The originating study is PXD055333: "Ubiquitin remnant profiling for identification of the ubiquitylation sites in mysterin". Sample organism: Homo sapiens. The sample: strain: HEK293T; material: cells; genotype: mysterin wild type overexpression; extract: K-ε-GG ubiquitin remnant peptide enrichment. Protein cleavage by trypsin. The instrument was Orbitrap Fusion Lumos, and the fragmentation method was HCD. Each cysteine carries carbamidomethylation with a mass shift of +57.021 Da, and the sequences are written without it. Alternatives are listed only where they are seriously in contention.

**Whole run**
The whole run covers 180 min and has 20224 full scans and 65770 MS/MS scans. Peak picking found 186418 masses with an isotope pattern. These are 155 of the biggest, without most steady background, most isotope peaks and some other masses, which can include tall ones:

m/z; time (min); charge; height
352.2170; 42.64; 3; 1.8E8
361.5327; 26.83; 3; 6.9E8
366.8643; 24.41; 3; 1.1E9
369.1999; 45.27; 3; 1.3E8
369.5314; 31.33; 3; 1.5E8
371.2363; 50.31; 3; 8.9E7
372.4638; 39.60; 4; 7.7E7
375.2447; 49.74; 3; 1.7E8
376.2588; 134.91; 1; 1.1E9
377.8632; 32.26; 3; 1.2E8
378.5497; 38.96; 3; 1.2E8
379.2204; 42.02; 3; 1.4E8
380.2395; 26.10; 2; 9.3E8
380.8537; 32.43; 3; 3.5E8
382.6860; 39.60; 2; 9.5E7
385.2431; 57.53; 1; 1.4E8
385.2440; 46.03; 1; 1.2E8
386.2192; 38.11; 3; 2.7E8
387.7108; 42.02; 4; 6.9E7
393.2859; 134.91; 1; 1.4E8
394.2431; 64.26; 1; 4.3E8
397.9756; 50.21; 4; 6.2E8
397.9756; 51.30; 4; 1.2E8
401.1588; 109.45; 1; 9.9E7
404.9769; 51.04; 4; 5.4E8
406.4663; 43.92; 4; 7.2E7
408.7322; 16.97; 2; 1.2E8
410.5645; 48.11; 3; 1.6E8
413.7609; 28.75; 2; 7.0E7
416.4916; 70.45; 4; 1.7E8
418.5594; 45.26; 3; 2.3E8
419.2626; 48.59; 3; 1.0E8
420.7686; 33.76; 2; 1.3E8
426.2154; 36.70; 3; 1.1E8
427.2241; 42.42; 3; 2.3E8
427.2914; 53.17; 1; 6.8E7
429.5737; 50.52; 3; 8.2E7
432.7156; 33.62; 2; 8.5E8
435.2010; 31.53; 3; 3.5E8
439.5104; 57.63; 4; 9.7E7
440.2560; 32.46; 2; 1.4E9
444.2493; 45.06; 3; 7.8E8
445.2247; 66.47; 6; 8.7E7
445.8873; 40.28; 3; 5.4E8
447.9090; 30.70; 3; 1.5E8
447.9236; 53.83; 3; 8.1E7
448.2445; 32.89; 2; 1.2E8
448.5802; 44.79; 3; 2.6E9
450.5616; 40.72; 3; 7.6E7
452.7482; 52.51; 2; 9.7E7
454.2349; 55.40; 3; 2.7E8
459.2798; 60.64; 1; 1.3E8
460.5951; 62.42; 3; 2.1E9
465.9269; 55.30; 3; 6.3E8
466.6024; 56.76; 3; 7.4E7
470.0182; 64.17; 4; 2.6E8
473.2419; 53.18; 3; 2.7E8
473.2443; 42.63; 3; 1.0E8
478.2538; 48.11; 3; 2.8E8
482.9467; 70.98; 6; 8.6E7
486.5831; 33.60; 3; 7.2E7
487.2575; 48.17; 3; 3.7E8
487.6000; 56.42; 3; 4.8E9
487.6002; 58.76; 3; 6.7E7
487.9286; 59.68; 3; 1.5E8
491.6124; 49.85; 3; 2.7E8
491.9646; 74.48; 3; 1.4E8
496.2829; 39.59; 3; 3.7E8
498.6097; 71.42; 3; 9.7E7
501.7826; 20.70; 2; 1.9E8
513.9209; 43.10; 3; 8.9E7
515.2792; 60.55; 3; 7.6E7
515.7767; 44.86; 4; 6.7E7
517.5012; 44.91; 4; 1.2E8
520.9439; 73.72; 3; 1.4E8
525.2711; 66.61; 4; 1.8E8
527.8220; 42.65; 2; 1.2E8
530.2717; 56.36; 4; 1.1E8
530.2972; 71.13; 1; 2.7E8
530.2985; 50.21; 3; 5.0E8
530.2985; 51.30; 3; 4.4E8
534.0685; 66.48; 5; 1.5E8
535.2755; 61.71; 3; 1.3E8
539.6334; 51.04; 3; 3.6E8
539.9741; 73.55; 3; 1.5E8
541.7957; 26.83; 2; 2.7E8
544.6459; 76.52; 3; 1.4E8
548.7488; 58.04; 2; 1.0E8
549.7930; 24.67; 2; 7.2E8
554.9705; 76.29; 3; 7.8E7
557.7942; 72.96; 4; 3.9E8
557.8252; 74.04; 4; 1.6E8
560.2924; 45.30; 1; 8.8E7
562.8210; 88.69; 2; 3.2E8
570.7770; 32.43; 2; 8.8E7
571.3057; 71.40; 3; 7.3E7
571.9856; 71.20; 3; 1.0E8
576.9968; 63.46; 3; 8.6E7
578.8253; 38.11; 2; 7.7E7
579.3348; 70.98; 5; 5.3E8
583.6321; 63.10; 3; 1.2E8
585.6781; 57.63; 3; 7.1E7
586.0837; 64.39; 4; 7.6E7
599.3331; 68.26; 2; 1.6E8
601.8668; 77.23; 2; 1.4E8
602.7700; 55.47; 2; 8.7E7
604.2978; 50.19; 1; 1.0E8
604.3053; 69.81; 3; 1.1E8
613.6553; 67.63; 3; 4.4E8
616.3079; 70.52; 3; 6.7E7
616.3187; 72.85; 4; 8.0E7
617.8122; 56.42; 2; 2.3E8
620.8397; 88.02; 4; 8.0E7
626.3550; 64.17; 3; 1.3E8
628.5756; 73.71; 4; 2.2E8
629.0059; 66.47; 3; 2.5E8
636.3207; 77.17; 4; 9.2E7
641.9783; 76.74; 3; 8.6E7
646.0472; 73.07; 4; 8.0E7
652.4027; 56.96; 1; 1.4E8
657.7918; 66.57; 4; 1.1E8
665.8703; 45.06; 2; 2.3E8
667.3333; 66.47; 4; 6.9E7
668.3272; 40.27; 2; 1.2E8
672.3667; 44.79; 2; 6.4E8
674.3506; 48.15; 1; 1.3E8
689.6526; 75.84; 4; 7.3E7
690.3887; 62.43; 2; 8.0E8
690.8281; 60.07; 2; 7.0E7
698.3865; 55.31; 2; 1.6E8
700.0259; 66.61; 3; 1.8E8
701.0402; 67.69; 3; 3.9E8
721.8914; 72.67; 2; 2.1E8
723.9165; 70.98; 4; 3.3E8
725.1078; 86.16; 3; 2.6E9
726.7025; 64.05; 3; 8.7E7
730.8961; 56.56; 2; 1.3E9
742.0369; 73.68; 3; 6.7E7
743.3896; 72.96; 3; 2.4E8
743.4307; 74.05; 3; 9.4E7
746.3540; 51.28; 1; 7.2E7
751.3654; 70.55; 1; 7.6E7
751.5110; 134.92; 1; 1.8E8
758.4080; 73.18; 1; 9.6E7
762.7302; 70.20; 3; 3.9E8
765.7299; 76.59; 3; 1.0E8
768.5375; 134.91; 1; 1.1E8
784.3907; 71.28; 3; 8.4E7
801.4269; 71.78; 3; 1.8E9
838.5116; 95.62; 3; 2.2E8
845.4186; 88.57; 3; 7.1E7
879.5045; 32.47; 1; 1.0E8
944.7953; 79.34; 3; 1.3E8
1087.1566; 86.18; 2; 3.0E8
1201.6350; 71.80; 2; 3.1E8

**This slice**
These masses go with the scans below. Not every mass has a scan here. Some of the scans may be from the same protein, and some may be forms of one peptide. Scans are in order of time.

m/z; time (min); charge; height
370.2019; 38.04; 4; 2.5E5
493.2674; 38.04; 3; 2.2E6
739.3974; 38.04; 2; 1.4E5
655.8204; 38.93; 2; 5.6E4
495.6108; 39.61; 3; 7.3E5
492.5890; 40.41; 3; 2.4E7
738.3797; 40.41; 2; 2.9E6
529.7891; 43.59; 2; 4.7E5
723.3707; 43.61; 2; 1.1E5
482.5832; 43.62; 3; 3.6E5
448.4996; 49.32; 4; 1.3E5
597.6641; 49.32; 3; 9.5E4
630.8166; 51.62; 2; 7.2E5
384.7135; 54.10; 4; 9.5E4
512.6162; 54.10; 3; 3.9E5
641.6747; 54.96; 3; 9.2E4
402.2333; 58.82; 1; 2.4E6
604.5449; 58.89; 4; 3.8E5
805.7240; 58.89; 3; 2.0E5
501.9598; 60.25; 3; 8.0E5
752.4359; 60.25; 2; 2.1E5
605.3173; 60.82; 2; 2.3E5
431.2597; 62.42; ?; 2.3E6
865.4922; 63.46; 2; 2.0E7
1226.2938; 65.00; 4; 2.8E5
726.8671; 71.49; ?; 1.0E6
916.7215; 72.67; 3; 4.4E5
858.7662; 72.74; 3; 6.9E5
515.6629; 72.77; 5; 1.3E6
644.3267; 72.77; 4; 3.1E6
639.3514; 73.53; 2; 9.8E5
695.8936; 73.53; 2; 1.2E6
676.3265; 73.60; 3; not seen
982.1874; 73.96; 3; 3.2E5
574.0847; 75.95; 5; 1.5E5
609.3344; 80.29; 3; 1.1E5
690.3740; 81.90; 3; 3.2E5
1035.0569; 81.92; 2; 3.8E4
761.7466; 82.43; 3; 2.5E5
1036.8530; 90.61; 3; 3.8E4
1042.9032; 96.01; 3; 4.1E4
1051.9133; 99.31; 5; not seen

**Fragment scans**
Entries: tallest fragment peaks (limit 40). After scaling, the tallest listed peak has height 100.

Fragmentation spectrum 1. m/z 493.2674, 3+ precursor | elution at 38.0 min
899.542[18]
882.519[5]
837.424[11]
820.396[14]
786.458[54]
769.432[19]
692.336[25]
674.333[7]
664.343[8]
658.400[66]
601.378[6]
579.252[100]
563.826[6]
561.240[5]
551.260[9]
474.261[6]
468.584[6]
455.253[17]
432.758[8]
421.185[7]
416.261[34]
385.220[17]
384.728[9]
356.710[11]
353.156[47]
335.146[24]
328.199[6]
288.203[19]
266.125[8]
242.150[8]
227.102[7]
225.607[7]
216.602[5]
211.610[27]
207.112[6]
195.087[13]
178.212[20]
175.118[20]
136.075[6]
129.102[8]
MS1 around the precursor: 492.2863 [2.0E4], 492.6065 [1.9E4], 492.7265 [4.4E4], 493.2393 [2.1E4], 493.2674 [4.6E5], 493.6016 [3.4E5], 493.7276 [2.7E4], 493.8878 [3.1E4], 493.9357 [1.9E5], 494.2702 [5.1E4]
Likeliest peptide: HGASPELQK[GG]QIR
Chance of being right: 99%
Protein: Peroxisomal membrane protein 11B (PEX11B, O96011)
Marked peaks: 175.118 is y1, 288.203 is y2, 416.261 is y3, 658.400 is y4, 786.458 is y5, 899.542 is y6, 195.087 is b2, 266.125 is b3, 353.156 is b4, 225.607 is b5^2, 579.252 is b6, 692.336 is b7, 820.396 is b8, 769.432 is y5-NH3, 385.220 is y5-NH3^2, 882.519 is y6-NH3, 335.146 is b4-H2O, 216.602 is b5-H2O^2, 561.240 is b6-H2O, 551.260 is a6, 664.343 is a7, 227.102 is PE internal, 242.150 is LQ internal

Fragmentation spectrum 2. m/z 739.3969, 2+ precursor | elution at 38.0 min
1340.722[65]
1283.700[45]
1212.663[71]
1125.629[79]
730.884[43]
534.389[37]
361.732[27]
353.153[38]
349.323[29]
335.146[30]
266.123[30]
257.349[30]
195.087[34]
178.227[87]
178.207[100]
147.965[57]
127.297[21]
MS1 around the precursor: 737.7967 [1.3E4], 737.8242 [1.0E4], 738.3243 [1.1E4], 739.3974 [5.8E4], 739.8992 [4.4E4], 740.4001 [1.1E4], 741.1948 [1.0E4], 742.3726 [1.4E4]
Same neutral mass as scan 1, at another charge and at about the same time. Shared peaks include scan 1's b2, b3 and b4.
Likeliest peptide: HGASPELQK[GG]QIR
Chance of being right: 90%
Protein: Peroxisomal membrane protein 11B (PEX11B, O96011)
Marked peaks: 1125.629 is y8, 1212.663 is y9, 1283.700 is y10, 1340.722 is y11, 195.087 is b2, 266.123 is b3, 353.153 is b4, 335.146 is b4-H2O, 730.884 is p-NH3^2

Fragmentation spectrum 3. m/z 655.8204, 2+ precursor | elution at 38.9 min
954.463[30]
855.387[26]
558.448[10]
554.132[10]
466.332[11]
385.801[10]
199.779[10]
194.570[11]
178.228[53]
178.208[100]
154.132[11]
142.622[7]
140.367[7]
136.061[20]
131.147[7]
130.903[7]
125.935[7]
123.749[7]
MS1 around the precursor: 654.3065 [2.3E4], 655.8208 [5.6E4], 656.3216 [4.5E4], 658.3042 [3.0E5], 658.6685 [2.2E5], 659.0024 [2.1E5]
Likeliest peptide: NK[GG]VETFSESR
Chance of being right: 60%
Protein: Centromere protein K (CENPK, Q9BS16), if the peptide is right
Marked peaks: 855.387 is y7, 954.463 is y8

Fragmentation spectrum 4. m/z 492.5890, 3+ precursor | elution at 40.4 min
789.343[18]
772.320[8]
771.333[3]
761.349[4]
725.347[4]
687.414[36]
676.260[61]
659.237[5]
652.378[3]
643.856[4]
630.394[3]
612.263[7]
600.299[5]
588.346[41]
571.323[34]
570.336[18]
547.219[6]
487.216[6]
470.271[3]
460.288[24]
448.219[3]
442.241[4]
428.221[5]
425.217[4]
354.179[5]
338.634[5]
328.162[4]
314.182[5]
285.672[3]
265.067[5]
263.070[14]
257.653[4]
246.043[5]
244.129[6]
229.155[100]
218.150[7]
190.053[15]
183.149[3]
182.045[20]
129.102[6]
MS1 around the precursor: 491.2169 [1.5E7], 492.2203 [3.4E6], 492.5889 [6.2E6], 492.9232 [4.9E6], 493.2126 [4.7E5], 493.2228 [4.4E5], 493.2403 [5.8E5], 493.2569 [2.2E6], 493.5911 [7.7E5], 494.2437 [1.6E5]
Likeliest peptide: [Acetyl]-M[Oxidation]DKNELVQK[GG]AK
Chance of being right: 98%
Protein: 14-3-3 protein zeta/delta (YWHAZ, P63104)
Marked peaks: 218.150 is y2, 460.288 is y3, 588.346 is y4, 687.414 is y5, 643.856 is y10^2, 190.053 is b1, 547.219 is b4, 676.260 is b5, 338.634 is b5^2, 789.343 is b6, 129.102 is y1-H2O, 570.336 is y4-H2O, 571.323 is y4-NH3, 612.263 is b5-CH4SO, 659.237 is b5-NH3, 725.347 is b6-CH4SO, 771.333 is b6-H2O, 772.320 is b6-NH3, 761.349 is a6, 244.129 is DK internal, 314.182 is K[GG]A internal, 442.241 is QK[GG]A internal, 470.271 is VQK[GG] internal, 487.216 is DKNE internal

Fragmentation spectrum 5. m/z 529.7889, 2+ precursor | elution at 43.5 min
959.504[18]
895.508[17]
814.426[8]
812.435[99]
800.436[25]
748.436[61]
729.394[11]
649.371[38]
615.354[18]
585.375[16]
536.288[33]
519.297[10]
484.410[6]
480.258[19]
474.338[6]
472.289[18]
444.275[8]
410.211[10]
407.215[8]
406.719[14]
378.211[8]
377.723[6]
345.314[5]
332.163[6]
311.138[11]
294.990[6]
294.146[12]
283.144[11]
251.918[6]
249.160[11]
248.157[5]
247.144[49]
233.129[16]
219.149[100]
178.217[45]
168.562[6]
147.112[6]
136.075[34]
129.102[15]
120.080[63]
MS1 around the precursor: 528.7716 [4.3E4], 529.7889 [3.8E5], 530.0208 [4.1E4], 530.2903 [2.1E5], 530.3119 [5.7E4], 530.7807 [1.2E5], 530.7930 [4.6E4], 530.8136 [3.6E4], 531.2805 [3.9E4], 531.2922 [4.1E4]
Likeliest peptide: VFYLK[GG]M[Oxidation]K
Chance of being right: 99%
Protein: 14-3-3 protein zeta/delta (YWHAZ, P63104) (or a close relative)
Marked peaks: 147.112 is y1, 294.146 is y2, 536.288 is y3, 649.371 is y4, 812.435 is y5, 406.719 is y5^2, 959.504 is y6, 480.258 is y6^2, 247.144 is b2, 410.211 is b3, 129.102 is y1-H2O, 472.289 is y3-CH4SO, 585.375 is y4-CH4SO, 748.436 is y5-CH4SO, 895.508 is y6-CH4SO, 219.149 is a2, 283.144 is FY-CO internal, 311.138 is FY internal, 519.297 is YLK[GG] internal, 120.080 is immonium F, 136.075 is immonium Y

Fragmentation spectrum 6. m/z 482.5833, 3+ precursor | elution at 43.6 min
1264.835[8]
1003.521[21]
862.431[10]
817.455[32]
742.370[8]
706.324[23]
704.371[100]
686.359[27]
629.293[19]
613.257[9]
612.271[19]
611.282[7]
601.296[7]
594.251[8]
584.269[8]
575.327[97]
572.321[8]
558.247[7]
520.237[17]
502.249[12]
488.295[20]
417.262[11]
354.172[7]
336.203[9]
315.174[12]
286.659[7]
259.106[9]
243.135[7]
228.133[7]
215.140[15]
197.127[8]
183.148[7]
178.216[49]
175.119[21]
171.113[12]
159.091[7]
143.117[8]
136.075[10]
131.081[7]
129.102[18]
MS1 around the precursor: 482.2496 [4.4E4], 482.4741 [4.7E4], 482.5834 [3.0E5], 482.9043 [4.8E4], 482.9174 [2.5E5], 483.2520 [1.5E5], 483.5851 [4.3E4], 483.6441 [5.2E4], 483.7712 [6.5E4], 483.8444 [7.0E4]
Likeliest peptide: LGNSADALESAK[GG]R
Chance of being right: 99%
Protein: Peroxisomal membrane protein 11B (PEX11B, O96011)
Marked peaks: 175.119 is y1, 417.262 is y2, 488.295 is y3, 575.327 is y4, 704.371 is y5, 817.455 is y6, 1003.521 is y8, 171.113 is b2, 558.247 is b6, 629.293 is b7, 742.370 is b8, 686.359 is y5-H2O, 354.172 is b4-H2O, 611.282 is b7-H2O, 612.271 is b7-NH3, 143.117 is a2, 601.296 is a7, 215.140 is LE-CO internal, 243.135 is LE internal, 259.106 is GNS internal

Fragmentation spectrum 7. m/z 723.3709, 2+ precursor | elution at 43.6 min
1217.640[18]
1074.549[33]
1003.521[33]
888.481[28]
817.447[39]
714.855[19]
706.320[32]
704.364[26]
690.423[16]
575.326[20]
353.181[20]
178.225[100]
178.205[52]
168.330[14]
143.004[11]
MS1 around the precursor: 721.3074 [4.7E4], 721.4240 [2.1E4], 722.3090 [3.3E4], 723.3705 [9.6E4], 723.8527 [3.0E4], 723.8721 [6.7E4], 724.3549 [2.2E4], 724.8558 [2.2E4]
Same neutral mass as scan 6, at another charge and at about the same time. Recurring here: that scan's y4, y5, y6 and y8.
Likeliest peptide: LGNSADALESAK[GG]R
Chance of being right: 99%
Protein: Peroxisomal membrane protein 11B (PEX11B, O96011)
Marked peaks: 575.326 is y4, 704.364 is y5, 817.447 is y6, 888.481 is y7, 1003.521 is y8, 1074.549 is y9, 714.855 is p-NH3^2

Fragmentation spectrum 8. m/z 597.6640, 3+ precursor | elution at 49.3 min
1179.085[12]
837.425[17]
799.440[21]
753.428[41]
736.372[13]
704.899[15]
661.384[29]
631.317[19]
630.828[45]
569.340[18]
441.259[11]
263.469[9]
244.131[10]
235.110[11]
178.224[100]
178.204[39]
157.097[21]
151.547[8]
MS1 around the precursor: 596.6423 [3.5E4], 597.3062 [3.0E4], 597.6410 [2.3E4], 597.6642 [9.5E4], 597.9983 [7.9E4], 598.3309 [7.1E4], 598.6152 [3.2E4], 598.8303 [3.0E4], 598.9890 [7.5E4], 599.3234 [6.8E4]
Likeliest peptide: GVEPSPSPIKPGDIK[GG]R
Chance of being right: 90%
Protein: Ubiquitin recognition factor in ER-associated degradation protein 1 (UFD1, Q92890)
Marked peaks: 799.440 is y6, 569.340 is y9^2, 661.384 is y11^2, 704.899 is y12^2, 753.428 is y13^2, 157.097 is b2, 631.317 is b13^2

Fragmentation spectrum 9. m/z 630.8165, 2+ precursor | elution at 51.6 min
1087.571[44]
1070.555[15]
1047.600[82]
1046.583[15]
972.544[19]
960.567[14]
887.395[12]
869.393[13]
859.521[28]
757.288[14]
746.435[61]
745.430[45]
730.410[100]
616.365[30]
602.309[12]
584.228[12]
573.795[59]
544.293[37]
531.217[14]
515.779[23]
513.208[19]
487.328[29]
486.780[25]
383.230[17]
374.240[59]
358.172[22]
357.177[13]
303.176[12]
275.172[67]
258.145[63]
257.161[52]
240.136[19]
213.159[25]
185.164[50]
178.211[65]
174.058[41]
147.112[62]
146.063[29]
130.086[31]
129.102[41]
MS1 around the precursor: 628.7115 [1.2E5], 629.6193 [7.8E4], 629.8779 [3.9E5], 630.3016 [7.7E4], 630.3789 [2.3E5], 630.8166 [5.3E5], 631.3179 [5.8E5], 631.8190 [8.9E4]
Likeliest peptide: [Acetyl]-MDK[GG]NELVQK
Chance of being right: 99%
Protein: 14-3-3 protein zeta/delta (YWHAZ, P63104)
Marked peaks: 147.112 is y1, 275.172 is y2, 374.240 is y3, 487.328 is y4, 616.365 is y5, 730.410 is y6, 972.544 is y7, 486.780 is y7^2, 1087.571 is y8, 544.293 is y8^2, 174.058 is b1, 531.217 is b3, 887.395 is b6, 129.102 is y1-H2O, 130.086 is y1-NH3, 257.161 is y2-H2O, 258.145 is y2-NH3, 1070.555 is y8-NH3, 513.208 is b3-H2O, 757.288 is b5-NH3, 869.393 is b6-H2O, 146.063 is a1, 185.164 is LV-CO internal, 213.159 is LV internal, 357.177 is NEL internal, 358.172 is DK[GG] internal

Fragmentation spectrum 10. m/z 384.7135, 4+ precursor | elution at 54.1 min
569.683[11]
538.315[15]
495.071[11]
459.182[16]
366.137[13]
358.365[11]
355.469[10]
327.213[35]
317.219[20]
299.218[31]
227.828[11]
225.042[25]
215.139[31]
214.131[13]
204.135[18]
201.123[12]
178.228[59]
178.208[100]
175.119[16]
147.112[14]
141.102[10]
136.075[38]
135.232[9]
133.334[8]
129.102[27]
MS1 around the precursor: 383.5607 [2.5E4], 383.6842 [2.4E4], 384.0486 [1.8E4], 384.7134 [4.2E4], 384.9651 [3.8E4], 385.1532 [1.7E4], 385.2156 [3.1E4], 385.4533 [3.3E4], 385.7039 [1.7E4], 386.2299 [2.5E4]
Likeliest peptide: RGIPNYEFK[GG]LGK
Chance of being right: 99%
Protein: Ubiquitin recognition factor in ER-associated degradation protein 1 (UFD1, Q92890)
Marked peaks: 147.112 is y1, 204.135 is y2, 317.219 is y3, 214.131 is b2, 327.213 is b3, 538.315 is b5, 129.102 is y1-H2O, 299.218 is a3, 136.075 is immonium Y

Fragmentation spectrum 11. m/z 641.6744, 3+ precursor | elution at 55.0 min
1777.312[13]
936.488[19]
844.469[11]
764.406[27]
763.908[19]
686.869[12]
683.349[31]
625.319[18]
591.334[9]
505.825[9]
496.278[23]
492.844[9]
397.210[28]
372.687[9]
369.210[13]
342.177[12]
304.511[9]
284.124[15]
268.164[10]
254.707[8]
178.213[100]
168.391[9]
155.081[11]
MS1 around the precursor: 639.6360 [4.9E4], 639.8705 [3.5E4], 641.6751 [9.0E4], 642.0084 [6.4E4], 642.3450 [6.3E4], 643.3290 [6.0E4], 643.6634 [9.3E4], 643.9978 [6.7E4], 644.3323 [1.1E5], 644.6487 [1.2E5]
Likeliest peptide: GPLEPGPPK[GG]PGVPQEPGR
Chance of being right: 90%
Protein: RanBP-type and C3HC4-type zinc finger-containing protein 1 (RBCK1, Q9BYM8)
Marked peaks: 683.349 is y6, 342.177 is y6^2, 936.488 is y9, 686.869 is y12^2, 763.908 is y14^2, 155.081 is b2, 268.164 is b3, 397.210 is b4, 764.406 is y7-H2O, 369.210 is a4, 284.124 is EPG internal

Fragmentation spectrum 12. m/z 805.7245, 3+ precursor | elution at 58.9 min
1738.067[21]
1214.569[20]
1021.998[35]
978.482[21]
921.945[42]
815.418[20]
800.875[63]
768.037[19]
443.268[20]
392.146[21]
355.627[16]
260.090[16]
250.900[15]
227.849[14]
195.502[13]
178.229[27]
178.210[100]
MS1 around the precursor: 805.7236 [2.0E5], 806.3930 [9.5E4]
Likeliest peptide: GDSLSLK[GG]GETVNDCHAEIISR
Chance of being right: 90%
Protein: Double-stranded RNA-specific adenosine deaminase (ADAR, P55265)
Marked peaks: 1214.569 is y10, 800.875 is y14^2, 921.945 is y15^2, 978.482 is y16^2, 1021.998 is y17^2, 260.090 is b3, 815.418 is b7

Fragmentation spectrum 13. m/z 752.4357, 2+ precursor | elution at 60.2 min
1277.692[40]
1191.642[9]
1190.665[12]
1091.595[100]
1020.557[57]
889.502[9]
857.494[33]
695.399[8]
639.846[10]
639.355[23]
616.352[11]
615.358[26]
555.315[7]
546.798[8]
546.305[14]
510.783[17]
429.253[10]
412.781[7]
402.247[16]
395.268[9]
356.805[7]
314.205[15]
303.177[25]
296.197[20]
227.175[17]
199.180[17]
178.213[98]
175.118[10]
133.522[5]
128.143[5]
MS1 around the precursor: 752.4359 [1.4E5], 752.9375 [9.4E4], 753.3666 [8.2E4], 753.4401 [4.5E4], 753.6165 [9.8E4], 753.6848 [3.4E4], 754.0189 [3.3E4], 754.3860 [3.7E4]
Likeliest peptide: LLSVAYK[GG]NVVGAR
Chance of being right: 99%
Protein: 14-3-3 protein zeta/delta (YWHAZ, P63104) (or a close relative)
Marked peaks: 175.118 is y1, 303.177 is y3, 402.247 is y4, 615.358 is y6, 857.494 is y7, 429.253 is y7^2, 1020.557 is y8, 510.783 is y8^2, 1091.595 is y9, 546.305 is y9^2, 1190.665 is y10, 1277.692 is y11, 639.355 is y11^2, 227.175 is b2, 314.205 is b3, 296.197 is b3-H2O, 395.268 is b4-H2O, 199.180 is a2

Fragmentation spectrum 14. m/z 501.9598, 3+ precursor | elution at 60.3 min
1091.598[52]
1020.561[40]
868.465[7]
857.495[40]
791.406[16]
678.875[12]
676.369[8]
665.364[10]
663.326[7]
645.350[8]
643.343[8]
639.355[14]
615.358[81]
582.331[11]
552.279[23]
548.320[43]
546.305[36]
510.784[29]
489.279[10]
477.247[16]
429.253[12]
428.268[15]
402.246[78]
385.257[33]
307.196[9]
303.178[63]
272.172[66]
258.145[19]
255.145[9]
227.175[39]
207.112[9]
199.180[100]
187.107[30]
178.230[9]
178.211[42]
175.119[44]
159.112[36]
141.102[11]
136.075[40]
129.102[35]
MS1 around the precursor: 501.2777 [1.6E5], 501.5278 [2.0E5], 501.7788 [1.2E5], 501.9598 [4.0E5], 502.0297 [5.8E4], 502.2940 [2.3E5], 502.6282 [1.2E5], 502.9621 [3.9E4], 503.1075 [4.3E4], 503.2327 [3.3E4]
The same neutral mass as scan 13, at another charge and at about the same time. Recurring here: scan 13's y6, y7, y7^2, y8, y8^2, y9, y9^2 and y11^2.
Likeliest peptide: LLSVAYK[GG]NVVGAR
Chance of being right: 99%
Protein: 14-3-3 protein zeta/delta (YWHAZ, P63104) (or a close relative)
Marked peaks: 175.119 is y1, 303.178 is y3, 402.246 is y4, 615.358 is y6, 857.495 is y7, 429.253 is y7^2, 1020.561 is y8, 510.784 is y8^2, 1091.598 is y9, 546.305 is y9^2, 639.355 is y11^2, 227.175 is b2, 199.180 is a2, 159.112 is SV-CO internal, 187.107 is SV internal, 258.145 is SVA internal, 477.247 is AYK[GG] internal, 136.075 is immonium Y

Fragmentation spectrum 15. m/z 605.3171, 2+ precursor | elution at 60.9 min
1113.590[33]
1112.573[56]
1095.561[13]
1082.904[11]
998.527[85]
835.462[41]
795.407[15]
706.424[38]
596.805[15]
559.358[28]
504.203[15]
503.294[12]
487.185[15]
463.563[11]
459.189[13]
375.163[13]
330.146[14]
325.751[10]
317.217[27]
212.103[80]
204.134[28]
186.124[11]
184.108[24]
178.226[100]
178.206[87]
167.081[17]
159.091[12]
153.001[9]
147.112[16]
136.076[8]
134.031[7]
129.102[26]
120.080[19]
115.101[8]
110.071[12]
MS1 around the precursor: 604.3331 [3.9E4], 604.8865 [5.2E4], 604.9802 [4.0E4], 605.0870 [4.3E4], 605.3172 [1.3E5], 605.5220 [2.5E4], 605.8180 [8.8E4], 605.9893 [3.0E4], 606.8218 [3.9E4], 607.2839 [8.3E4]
Relative to scan 10, the neutral mass is about 326.21 Da lighter. The peaks in common include that scan's y1, y2 and y3.
Likeliest peptide: PNYEFK[GG]LGK
Chance of being right: 99%
Protein: Ubiquitin recognition factor in ER-associated degradation protein 1 (UFD1, Q92890)
Marked peaks: 147.112 is y1, 204.134 is y2, 317.217 is y3, 559.358 is y4, 706.424 is y5, 835.462 is y6, 998.527 is y7, 1112.573 is y8, 212.103 is b2, 375.163 is b3, 504.203 is b4, 129.102 is y1-H2O, 186.124 is y2-H2O, 1095.561 is y8-NH3, 487.185 is b4-NH3, 184.108 is a2, 596.805 is p-NH3^2, 503.294 is FK[GG]L internal, 120.080 is immonium F, 136.076 is immonium Y

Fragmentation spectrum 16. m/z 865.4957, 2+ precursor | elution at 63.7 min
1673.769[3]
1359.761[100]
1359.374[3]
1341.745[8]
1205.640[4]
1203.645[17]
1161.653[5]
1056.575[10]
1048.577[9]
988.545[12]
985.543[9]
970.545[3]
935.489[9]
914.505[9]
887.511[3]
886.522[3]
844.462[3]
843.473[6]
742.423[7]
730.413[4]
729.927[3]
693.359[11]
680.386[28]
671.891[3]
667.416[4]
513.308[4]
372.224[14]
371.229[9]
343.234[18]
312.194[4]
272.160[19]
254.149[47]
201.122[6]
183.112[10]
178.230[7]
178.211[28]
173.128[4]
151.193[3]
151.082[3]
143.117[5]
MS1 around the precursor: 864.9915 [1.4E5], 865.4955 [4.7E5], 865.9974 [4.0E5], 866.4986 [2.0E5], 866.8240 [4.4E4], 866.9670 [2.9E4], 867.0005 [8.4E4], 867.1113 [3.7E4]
Likeliest peptide: VTAVPTLLK[GG]YGTPQK
Chance of being right: 99%
Protein: Thioredoxin domain-containing protein 17 (TXNDC17, Q9BRA2)
Marked peaks: 372.224 is y3, 693.359 is y6, 935.489 is y7, 1048.577 is y8, 1161.653 is y9, 1359.761 is y11, 680.386 is y11^2, 729.927 is y12^2, 201.122 is b2, 272.160 is b3, 371.229 is b4, 183.112 is b2-H2O, 254.149 is b3-H2O, 1341.745 is b12-NH3, 173.128 is a2, 343.234 is a4, 312.194 is PTL internal, 667.416 is PTLLK[GG] internal

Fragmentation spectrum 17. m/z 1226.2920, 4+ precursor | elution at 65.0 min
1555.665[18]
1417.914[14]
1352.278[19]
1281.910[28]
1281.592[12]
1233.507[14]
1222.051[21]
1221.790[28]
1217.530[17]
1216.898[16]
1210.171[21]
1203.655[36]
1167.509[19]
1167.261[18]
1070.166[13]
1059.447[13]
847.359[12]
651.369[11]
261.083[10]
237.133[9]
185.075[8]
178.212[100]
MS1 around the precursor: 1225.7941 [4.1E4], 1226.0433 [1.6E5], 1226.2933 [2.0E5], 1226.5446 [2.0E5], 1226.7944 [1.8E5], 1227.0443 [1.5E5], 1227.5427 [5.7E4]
Likeliest peptide: no peptide assigned

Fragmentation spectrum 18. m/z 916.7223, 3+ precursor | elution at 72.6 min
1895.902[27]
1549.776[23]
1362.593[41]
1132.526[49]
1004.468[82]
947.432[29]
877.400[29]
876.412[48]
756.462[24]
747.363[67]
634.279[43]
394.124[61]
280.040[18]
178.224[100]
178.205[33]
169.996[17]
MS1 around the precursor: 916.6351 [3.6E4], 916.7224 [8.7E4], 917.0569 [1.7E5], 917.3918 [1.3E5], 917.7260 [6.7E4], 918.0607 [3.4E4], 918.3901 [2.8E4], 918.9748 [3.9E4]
Likeliest peptide: YDDMAACMK[GG]SVTEQGAELSNEER
Chance of being right: 90%
Protein: 14-3-3 protein zeta/delta (YWHAZ, P63104)
Marked peaks: 634.279 is y5, 747.363 is y6, 876.412 is y7, 947.432 is y8, 1004.468 is y9, 1132.526 is y10, 1362.593 is y12, 394.124 is b3

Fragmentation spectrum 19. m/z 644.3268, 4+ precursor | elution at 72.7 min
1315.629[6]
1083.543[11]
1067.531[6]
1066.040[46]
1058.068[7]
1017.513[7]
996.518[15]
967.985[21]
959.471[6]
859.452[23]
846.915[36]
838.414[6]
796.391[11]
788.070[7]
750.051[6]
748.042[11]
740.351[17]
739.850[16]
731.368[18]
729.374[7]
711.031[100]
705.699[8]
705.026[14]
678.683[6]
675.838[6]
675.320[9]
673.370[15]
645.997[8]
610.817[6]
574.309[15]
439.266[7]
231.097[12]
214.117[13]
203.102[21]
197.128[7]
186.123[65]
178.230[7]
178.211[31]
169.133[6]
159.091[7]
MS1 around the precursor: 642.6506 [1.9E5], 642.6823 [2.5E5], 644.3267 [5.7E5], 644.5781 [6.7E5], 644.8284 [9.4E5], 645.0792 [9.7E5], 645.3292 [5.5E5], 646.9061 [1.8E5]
Likeliest peptide: NVTEPVK[GG]TLEEHSHWVWNVR
Chance of being right: 99%
Protein: EARP and GARP complex-interacting protein 1 (EIPR1, Q53HC9)
Marked peaks: 574.309 is y4, 673.370 is y5, 859.452 is y6, 996.518 is y7, 1083.543 is y8, 610.817 is y9^2, 675.320 is y10^2, 739.850 is y11^2, 796.391 is y12^2, 846.915 is y13^2, 967.985 is y14^2, 1017.513 is y15^2, 678.683 is y15^3, 1066.040 is y16^2, 711.031 is y16^3, 214.117 is b2, 838.414 is y13-NH3^2, 959.471 is y14-NH3^2, 186.123 is a2, 169.133 is PV-CO internal, 197.128 is PV internal, 203.102 is TE-CO internal, 231.097 is TE internal, 439.266 is PVK[GG] internal, 159.091 is immonium W, 740.351 is y11^2+i

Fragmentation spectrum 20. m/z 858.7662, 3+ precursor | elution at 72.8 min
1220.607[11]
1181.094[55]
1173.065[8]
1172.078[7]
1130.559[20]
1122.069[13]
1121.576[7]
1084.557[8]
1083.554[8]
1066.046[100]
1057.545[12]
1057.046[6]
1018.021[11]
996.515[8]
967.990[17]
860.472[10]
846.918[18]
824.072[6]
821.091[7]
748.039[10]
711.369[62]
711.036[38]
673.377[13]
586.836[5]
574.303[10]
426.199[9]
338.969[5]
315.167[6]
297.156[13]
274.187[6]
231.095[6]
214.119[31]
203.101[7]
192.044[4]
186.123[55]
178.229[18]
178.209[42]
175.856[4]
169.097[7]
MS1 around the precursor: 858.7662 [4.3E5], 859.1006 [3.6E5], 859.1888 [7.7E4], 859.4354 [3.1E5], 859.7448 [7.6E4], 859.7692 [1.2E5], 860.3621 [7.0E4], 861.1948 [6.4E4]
Same neutral mass as scan 19, in a different charge state and at about the same time. Shared peaks include scan 19's b2, y4, y5, y7, y8, y13^2, y14^2 and y16^2.
Likeliest peptide: NVTEPVK[GG]TLEEHSHWVWNVR
Chance of being right: 99%
Protein: EARP and GARP complex-interacting protein 1 (EIPR1, Q53HC9)
Marked peaks: 274.187 is y2, 574.303 is y4, 673.377 is y5, 996.515 is y7, 1083.554 is y8, 1220.607 is y9, 846.918 is y13^2, 967.990 is y14^2, 1066.046 is y16^2, 1130.559 is y17^2, 1181.094 is y18^2, 214.119 is b2, 315.167 is b3, 1057.046 is y16-H2O^2, 1057.545 is y16-NH3^2, 1172.078 is y18-H2O^2, 297.156 is b3-H2O, 426.199 is b4-H2O, 186.123 is a2, 1084.557 is y8+i

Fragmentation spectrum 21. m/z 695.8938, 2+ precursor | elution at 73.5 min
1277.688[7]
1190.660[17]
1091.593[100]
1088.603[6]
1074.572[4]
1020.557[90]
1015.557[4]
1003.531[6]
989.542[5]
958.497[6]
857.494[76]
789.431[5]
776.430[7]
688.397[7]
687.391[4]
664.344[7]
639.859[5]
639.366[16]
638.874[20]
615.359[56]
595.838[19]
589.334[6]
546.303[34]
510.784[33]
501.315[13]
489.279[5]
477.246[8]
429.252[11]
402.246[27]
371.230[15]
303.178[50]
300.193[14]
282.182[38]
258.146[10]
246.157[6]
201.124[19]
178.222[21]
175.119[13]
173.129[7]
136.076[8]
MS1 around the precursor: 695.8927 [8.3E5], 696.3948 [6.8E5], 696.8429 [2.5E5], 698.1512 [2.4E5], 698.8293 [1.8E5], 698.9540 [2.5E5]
Compared with scan 13, the neutral mass is about 113.08 Da lighter. The peaks in common include that scan's y7, y7^2, y8, y8^2, y9, y9^2, y10 and y11. Shifted by that mass: scan 13's b3 to 201.124 (b2 here).
Likeliest peptide: LSVAYK[GG]NVVGAR
Chance of being right: 99%
Protein: 14-3-3 protein zeta/delta (YWHAZ, P63104) (or a close relative)
Marked peaks: 175.119 is y1, 246.157 is y2, 303.178 is y3, 402.246 is y4, 501.315 is y5, 615.359 is y6, 857.494 is y7, 429.252 is y7^2, 1020.557 is y8, 510.784 is y8^2, 1091.593 is y9, 546.303 is y9^2, 1190.660 is y10, 595.838 is y10^2, 1277.688 is y11, 201.124 is b2, 300.193 is b3, 371.230 is b4, 776.430 is b6, 989.542 is b8, 1088.603 is b9, 1003.531 is y8-NH3, 1074.572 is y9-NH3, 282.182 is b3-H2O, 173.129 is a2, 258.146 is SVA internal, 477.246 is AYK[GG] internal, 136.076 is immonium Y

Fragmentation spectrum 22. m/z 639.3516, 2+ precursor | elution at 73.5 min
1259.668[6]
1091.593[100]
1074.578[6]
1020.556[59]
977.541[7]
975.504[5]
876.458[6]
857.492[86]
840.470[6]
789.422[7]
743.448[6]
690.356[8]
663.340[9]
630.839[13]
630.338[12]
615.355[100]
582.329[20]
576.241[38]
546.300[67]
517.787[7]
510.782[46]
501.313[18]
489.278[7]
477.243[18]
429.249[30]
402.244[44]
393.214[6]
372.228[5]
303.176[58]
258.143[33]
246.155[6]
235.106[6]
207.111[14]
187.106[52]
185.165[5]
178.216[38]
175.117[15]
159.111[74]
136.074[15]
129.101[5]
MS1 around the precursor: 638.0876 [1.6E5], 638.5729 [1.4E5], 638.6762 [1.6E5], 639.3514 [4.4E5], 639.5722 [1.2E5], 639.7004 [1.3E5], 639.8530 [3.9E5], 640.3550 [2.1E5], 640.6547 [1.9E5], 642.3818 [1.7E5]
Against scan 21, the neutral mass is about 113.08 Da lighter. The two peak together, so the shorter may have broken off the longer in the ion source. Recurring here: that scan's y5, y6, y7, y7^2, y8, y8^2, y9 and y9^2. Shifted by that mass: scan 21's b3 to 187.106 (b2 here), b4 to 258.143 (b3 here), b6 to 663.340 (b5 here), b8 to 876.458 (b7 here).
Likeliest peptide: SVAYK[GG]NVVGAR
Chance of being right: 99%
Protein: 14-3-3 protein zeta/delta (YWHAZ, P63104) (or a close relative)
Marked peaks: 175.117 is y1, 246.155 is y2, 303.176 is y3, 402.244 is y4, 501.313 is y5, 615.355 is y6, 857.492 is y7, 429.249 is y7^2, 1020.556 is y8, 510.782 is y8^2, 1091.593 is y9, 546.300 is y9^2, 187.106 is b2, 258.143 is b3, 663.340 is b5, 876.458 is b7, 840.470 is y7-NH3, 159.111 is a2, 630.338 is p-H2O^2, 630.839 is p-NH3^2, 207.111 is AY-CO internal, 235.106 is AY internal, 477.243 is AYK[GG] internal, 136.074 is immonium Y

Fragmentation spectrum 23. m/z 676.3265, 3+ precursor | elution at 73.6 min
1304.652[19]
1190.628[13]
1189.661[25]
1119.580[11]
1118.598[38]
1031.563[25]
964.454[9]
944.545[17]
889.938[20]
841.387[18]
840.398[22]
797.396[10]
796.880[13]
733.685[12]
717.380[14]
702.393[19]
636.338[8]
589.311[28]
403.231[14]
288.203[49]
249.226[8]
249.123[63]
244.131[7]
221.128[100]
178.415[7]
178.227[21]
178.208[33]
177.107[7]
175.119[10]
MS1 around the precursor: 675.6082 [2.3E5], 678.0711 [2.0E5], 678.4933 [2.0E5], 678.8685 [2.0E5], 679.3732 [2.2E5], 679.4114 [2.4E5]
Likeliest peptide: TFVSGACDASSK[GG]LWDIR
Chance of being right: 99%
Protein: Guanine nucleotide-binding protein subunit beta-4 (GNB4, Q9HAV0)
Marked peaks: 175.119 is y1, 288.203 is y2, 403.231 is y3, 589.311 is y4, 702.393 is y5, 944.545 is y6, 1031.563 is y7, 1118.598 is y8, 1304.652 is y10, 796.880 is y13^2, 840.398 is y14^2, 889.938 is y15^2, 249.123 is b2, 221.128 is a2, 244.131 is VSG internal

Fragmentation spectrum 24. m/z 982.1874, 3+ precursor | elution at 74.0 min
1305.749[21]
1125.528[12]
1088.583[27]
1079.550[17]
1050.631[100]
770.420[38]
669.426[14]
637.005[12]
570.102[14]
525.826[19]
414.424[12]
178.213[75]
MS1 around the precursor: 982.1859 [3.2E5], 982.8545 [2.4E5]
Likeliest peptide: LK[GG]GSGGGVPGGSETGGLGGPGTPGGGLPQLALK
Chance of being right: 60%
Protein: Peroxisomal membrane protein 11B (PEX11B, O96011), if the peptide is right
Marked peaks: 669.426 is y6, 1050.631 is y11, 525.826 is y11^2, 1305.749 is y14, 770.420 is b8, 1079.550 is y25-NH3^2

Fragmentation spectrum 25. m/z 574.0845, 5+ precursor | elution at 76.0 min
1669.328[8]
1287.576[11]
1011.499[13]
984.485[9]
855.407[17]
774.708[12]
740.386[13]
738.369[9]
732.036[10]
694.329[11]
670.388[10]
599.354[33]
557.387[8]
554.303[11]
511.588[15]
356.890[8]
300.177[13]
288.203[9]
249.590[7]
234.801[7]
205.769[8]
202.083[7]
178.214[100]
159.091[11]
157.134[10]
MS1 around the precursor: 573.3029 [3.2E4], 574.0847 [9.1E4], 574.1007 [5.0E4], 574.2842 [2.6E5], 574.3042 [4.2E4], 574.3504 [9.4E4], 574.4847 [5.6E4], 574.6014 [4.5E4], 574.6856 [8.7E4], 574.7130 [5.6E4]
Likeliest peptide: IGNSGVEEIK[GG]GHPFFEGVDWEHIR
Chance of being right: 90%
Protein: Serine/threonine-protein kinase 38-like (STK38L, Q9Y2H1)
Marked peaks: 288.203 is y2, 554.303 is y4, 740.386 is y5, 855.407 is y6, 1011.499 is y8, 984.485 is y15^2, 159.091 is immonium W

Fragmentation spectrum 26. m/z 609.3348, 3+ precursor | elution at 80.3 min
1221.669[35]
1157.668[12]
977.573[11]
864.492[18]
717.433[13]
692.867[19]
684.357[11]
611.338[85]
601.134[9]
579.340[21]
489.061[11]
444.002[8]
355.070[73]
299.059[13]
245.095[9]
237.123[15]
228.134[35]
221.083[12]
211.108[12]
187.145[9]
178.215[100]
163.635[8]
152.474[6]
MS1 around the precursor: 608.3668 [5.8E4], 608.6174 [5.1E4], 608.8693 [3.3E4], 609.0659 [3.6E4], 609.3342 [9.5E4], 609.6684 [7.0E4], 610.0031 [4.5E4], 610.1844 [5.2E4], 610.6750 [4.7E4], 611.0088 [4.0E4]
Likeliest peptide: LNITYPM[Oxidation]LFK[GG]LTNK
Chance of being right: 80%
Other candidates: LNITYPM[Oxidation]LFKLTNK[GG], probability 5%
The peaks do not settle the modification site.
Protein: Ubiquitin recognition factor in ER-associated degradation protein 1 (UFD1, Q92890)
Marked peaks, taking the likeliest candidate: 717.433 is y5, 864.492 is y6, 977.573 is y7, 1221.669 is y9, 611.338 is y9^2, 692.867 is y10^2, 228.134 is b2, 1157.668 is y9-CH4SO, 579.340 is y9-CH4SO^2, 684.357 is y10-NH3^2, 211.108 is b2-NH3, 245.095 is PM[Oxidation] internal

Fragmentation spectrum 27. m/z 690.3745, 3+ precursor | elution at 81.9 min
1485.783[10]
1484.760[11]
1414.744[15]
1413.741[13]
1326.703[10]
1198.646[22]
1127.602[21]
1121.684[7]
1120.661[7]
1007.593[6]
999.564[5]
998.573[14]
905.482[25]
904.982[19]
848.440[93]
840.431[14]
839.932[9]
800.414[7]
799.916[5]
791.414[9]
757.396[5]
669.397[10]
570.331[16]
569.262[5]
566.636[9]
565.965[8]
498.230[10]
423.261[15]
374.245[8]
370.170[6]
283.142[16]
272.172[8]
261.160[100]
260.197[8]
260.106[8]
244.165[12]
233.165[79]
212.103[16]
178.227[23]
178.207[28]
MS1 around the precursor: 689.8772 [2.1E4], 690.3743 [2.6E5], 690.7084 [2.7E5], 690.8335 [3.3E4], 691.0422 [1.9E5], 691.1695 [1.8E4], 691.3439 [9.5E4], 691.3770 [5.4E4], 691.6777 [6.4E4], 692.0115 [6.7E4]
Likeliest peptide: FLIPNASQAESK[GG]VFYLK
Chance of being right: 99%
Protein: 14-3-3 protein zeta/delta (YWHAZ, P63104)
Marked peaks: 260.197 is y2, 423.261 is y3, 570.331 is y4, 669.397 is y5, 998.573 is y7, 1127.602 is y8, 1198.646 is y9, 1326.703 is y10, 1413.741 is y11, 1484.760 is y12, 799.916 is y13^2, 848.440 is y14^2, 565.965 is y14^3, 904.982 is y15^2, 261.160 is b2, 374.245 is b3, 839.932 is y14-NH3^2, 233.165 is a2, 212.103 is PN internal, 283.142 is PNA internal, 370.170 is PNAS internal, 498.230 is PNASQ internal, 800.414 is y13^2+i, 840.431 is y14-NH3^2+i, 905.482 is y15^2+i, 1414.744 is y11+i

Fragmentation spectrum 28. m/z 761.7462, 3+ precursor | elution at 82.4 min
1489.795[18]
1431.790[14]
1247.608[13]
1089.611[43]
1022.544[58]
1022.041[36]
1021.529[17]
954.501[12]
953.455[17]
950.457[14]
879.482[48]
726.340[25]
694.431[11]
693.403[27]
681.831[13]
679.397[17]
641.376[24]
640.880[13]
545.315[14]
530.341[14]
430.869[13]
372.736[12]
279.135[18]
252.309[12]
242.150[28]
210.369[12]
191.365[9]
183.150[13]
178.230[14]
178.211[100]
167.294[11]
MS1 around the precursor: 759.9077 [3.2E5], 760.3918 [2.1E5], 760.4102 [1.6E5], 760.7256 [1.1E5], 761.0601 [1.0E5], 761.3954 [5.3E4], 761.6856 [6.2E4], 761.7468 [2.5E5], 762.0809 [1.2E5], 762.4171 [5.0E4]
Likeliest peptide: IQPQSLQGDLNPLWYK[GG]LR
Chance of being right: 90%
Protein: Protein kintoun (DNAAF2, Q9NVR5)
Marked peaks: 530.341 is y3, 693.403 is y4, 879.482 is y5, 1089.611 is y7, 545.315 is y7^2, 1431.790 is y10, 1021.529 is y16^2, 242.150 is b2, 950.457 is b9-NH3

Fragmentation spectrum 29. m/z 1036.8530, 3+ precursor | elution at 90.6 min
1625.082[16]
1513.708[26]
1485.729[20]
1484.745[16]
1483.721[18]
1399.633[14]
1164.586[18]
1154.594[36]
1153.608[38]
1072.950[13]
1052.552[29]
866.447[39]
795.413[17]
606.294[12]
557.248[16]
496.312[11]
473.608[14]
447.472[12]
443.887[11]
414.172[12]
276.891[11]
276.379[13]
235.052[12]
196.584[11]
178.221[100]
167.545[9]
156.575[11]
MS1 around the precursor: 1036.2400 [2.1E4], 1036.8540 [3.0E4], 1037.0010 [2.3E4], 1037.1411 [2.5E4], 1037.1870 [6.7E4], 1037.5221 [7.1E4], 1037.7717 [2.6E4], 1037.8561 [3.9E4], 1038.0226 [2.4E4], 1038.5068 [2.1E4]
Likeliest peptide: ADQELLLYSHDNIICGITSVAFSK[GG]SGR
Chance of being right: 90%
Protein: Guanine nucleotide-binding protein subunit beta-4 (GNB4, Q9HAV0)
Marked peaks: 795.413 is y6, 866.447 is y7, 1052.552 is y9, 1153.608 is y10, 1483.721 is y13, 557.248 is b5, 1399.633 is b12

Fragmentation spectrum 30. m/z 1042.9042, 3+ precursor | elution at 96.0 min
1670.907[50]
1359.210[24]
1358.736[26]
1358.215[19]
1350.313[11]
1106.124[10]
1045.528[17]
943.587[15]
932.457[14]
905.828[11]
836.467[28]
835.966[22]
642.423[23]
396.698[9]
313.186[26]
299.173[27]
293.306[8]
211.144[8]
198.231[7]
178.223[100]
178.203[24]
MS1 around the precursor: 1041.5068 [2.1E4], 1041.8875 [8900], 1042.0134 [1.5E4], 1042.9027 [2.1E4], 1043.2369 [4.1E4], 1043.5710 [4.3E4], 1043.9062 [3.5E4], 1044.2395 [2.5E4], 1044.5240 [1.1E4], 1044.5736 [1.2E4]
Likeliest peptide: AIGAVPLIQGEYMIPCEK[GG]VSTLPAITLK
Chance of being right: 60%
Protein: Cathepsin D (CTSD, P07339), if the peptide is right
Marked peaks: 642.423 is y6, 943.587 is y9, 1670.907 is y14, 835.966 is y14^2, 1358.215 is y23^2, 313.186 is b4, 299.173 is IQG internal, 836.467 is y14^2+i

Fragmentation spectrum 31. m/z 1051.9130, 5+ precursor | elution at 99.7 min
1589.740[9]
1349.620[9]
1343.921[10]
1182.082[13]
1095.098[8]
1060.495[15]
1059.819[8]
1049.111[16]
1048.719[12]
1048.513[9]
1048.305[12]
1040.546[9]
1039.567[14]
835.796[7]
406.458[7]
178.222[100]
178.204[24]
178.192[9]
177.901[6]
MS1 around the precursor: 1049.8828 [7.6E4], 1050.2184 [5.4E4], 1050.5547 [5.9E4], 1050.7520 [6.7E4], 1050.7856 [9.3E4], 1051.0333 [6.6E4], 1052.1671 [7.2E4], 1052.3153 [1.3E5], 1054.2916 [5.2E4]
Likeliest peptide: not identified

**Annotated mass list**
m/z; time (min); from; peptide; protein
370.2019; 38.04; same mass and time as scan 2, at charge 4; HGASPELQK[GG]QIR; PEX11B
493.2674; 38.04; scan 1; HGASPELQK[GG]QIR; PEX11B
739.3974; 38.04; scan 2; HGASPELQK[GG]QIR; PEX11B
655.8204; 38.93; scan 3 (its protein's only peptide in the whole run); NK[GG]VETFSESR (uncertain); CENPK, if the peptide is right (rests on one peptide)
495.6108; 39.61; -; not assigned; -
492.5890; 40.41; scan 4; [Acetyl]-M[Oxidation]DKNELVQK[GG]AK; YWHAZ
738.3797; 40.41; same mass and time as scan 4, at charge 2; [Acetyl]-M[Oxidation]DKNELVQK[GG]AK; YWHAZ
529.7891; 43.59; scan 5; VFYLK[GG]M[Oxidation]K; YWHAZ (or a close relative)
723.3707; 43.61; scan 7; LGNSADALESAK[GG]R; PEX11B
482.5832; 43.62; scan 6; LGNSADALESAK[GG]R; PEX11B
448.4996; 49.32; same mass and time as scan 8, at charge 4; GVEPSPSPIKPGDIK[GG]R; UFD1
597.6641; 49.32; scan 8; GVEPSPSPIKPGDIK[GG]R; UFD1
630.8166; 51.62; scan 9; [Acetyl]-MDK[GG]NELVQK; YWHAZ
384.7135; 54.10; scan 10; RGIPNYEFK[GG]LGK; UFD1
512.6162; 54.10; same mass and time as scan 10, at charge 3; RGIPNYEFK[GG]LGK; UFD1
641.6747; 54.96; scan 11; GPLEPGPPK[GG]PGVPQEPGR; RBCK1
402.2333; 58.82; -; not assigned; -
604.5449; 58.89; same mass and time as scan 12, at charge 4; GDSLSLK[GG]GETVNDCHAEIISR; ADAR
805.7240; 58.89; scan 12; GDSLSLK[GG]GETVNDCHAEIISR; ADAR
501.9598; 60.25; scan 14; LLSVAYK[GG]NVVGAR; YWHAZ (or a close relative)
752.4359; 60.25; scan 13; LLSVAYK[GG]NVVGAR; YWHAZ (or a close relative)
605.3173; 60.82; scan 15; PNYEFK[GG]LGK; UFD1
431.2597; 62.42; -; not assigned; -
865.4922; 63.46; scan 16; VTAVPTLLK[GG]YGTPQK; TXNDC17
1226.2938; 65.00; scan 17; not assigned; -
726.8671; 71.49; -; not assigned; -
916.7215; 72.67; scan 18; YDDMAACMK[GG]SVTEQGAELSNEER; YWHAZ
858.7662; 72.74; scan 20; NVTEPVK[GG]TLEEHSHWVWNVR; EIPR1
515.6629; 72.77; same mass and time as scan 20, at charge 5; NVTEPVK[GG]TLEEHSHWVWNVR; EIPR1
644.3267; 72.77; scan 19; NVTEPVK[GG]TLEEHSHWVWNVR; EIPR1
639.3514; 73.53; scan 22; SVAYK[GG]NVVGAR; YWHAZ (or a close relative)
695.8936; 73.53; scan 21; LSVAYK[GG]NVVGAR; YWHAZ (or a close relative)
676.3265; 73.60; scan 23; TFVSGACDASSK[GG]LWDIR; GNB4
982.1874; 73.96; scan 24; LK[GG]GSGGGVPGGSETGGLGGPGTPGGGLPQLALK (uncertain); PEX11B, if the peptide is right
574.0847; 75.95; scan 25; IGNSGVEEIK[GG]GHPFFEGVDWEHIR; STK38L
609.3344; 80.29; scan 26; LNITYPM[Oxidation]LFK[GG]LTNK (site uncertain); UFD1
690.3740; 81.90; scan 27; FLIPNASQAESK[GG]VFYLK; YWHAZ
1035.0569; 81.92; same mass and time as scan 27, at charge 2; FLIPNASQAESK[GG]VFYLK; YWHAZ
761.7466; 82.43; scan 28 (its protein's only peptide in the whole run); IQPQSLQGDLNPLWYK[GG]LR; DNAAF2 (rests on one peptide)
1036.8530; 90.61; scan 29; ADQELLLYSHDNIICGITSVAFSK[GG]SGR; GNB4
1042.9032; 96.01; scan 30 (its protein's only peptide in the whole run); AIGAVPLIQGEYMIPCEK[GG]VSTLPAITLK (uncertain); CTSD, if the peptide is right (rests on one peptide)
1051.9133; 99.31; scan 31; not assigned; -

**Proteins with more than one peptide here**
- Scans 1, 2, 6 and 7: 2 peptides of Peroxisomal membrane protein 11B (PEX11B, O96011). These scans cover residues 35-46 and 61-73 of its 259 residues. Scan 24 may belong here too.
- Scans 4, 5, 9, 13, 14, 18, 21, 22 and 27: 8 peptides of 14-3-3 protein zeta/delta (YWHAZ, P63104). These scans cover residues 1-11, 19-41, 43-55 and 104-122 of its 245 residues. 4 of the peptides could also come from a close relative.
- Scans 8, 10, 15 and 26: 4 peptides of Ubiquitin recognition factor in ER-associated degradation protein 1 (UFD1, Q92890). These scans cover residues 59-72 and 241-267 of its 307 residues.
- Scans 23 and 29: 2 peptides of Guanine nucleotide-binding protein subunit beta-4 (GNB4, Q9HAV0). These scans cover residues 198-214 and 257-283 of its 340 residues.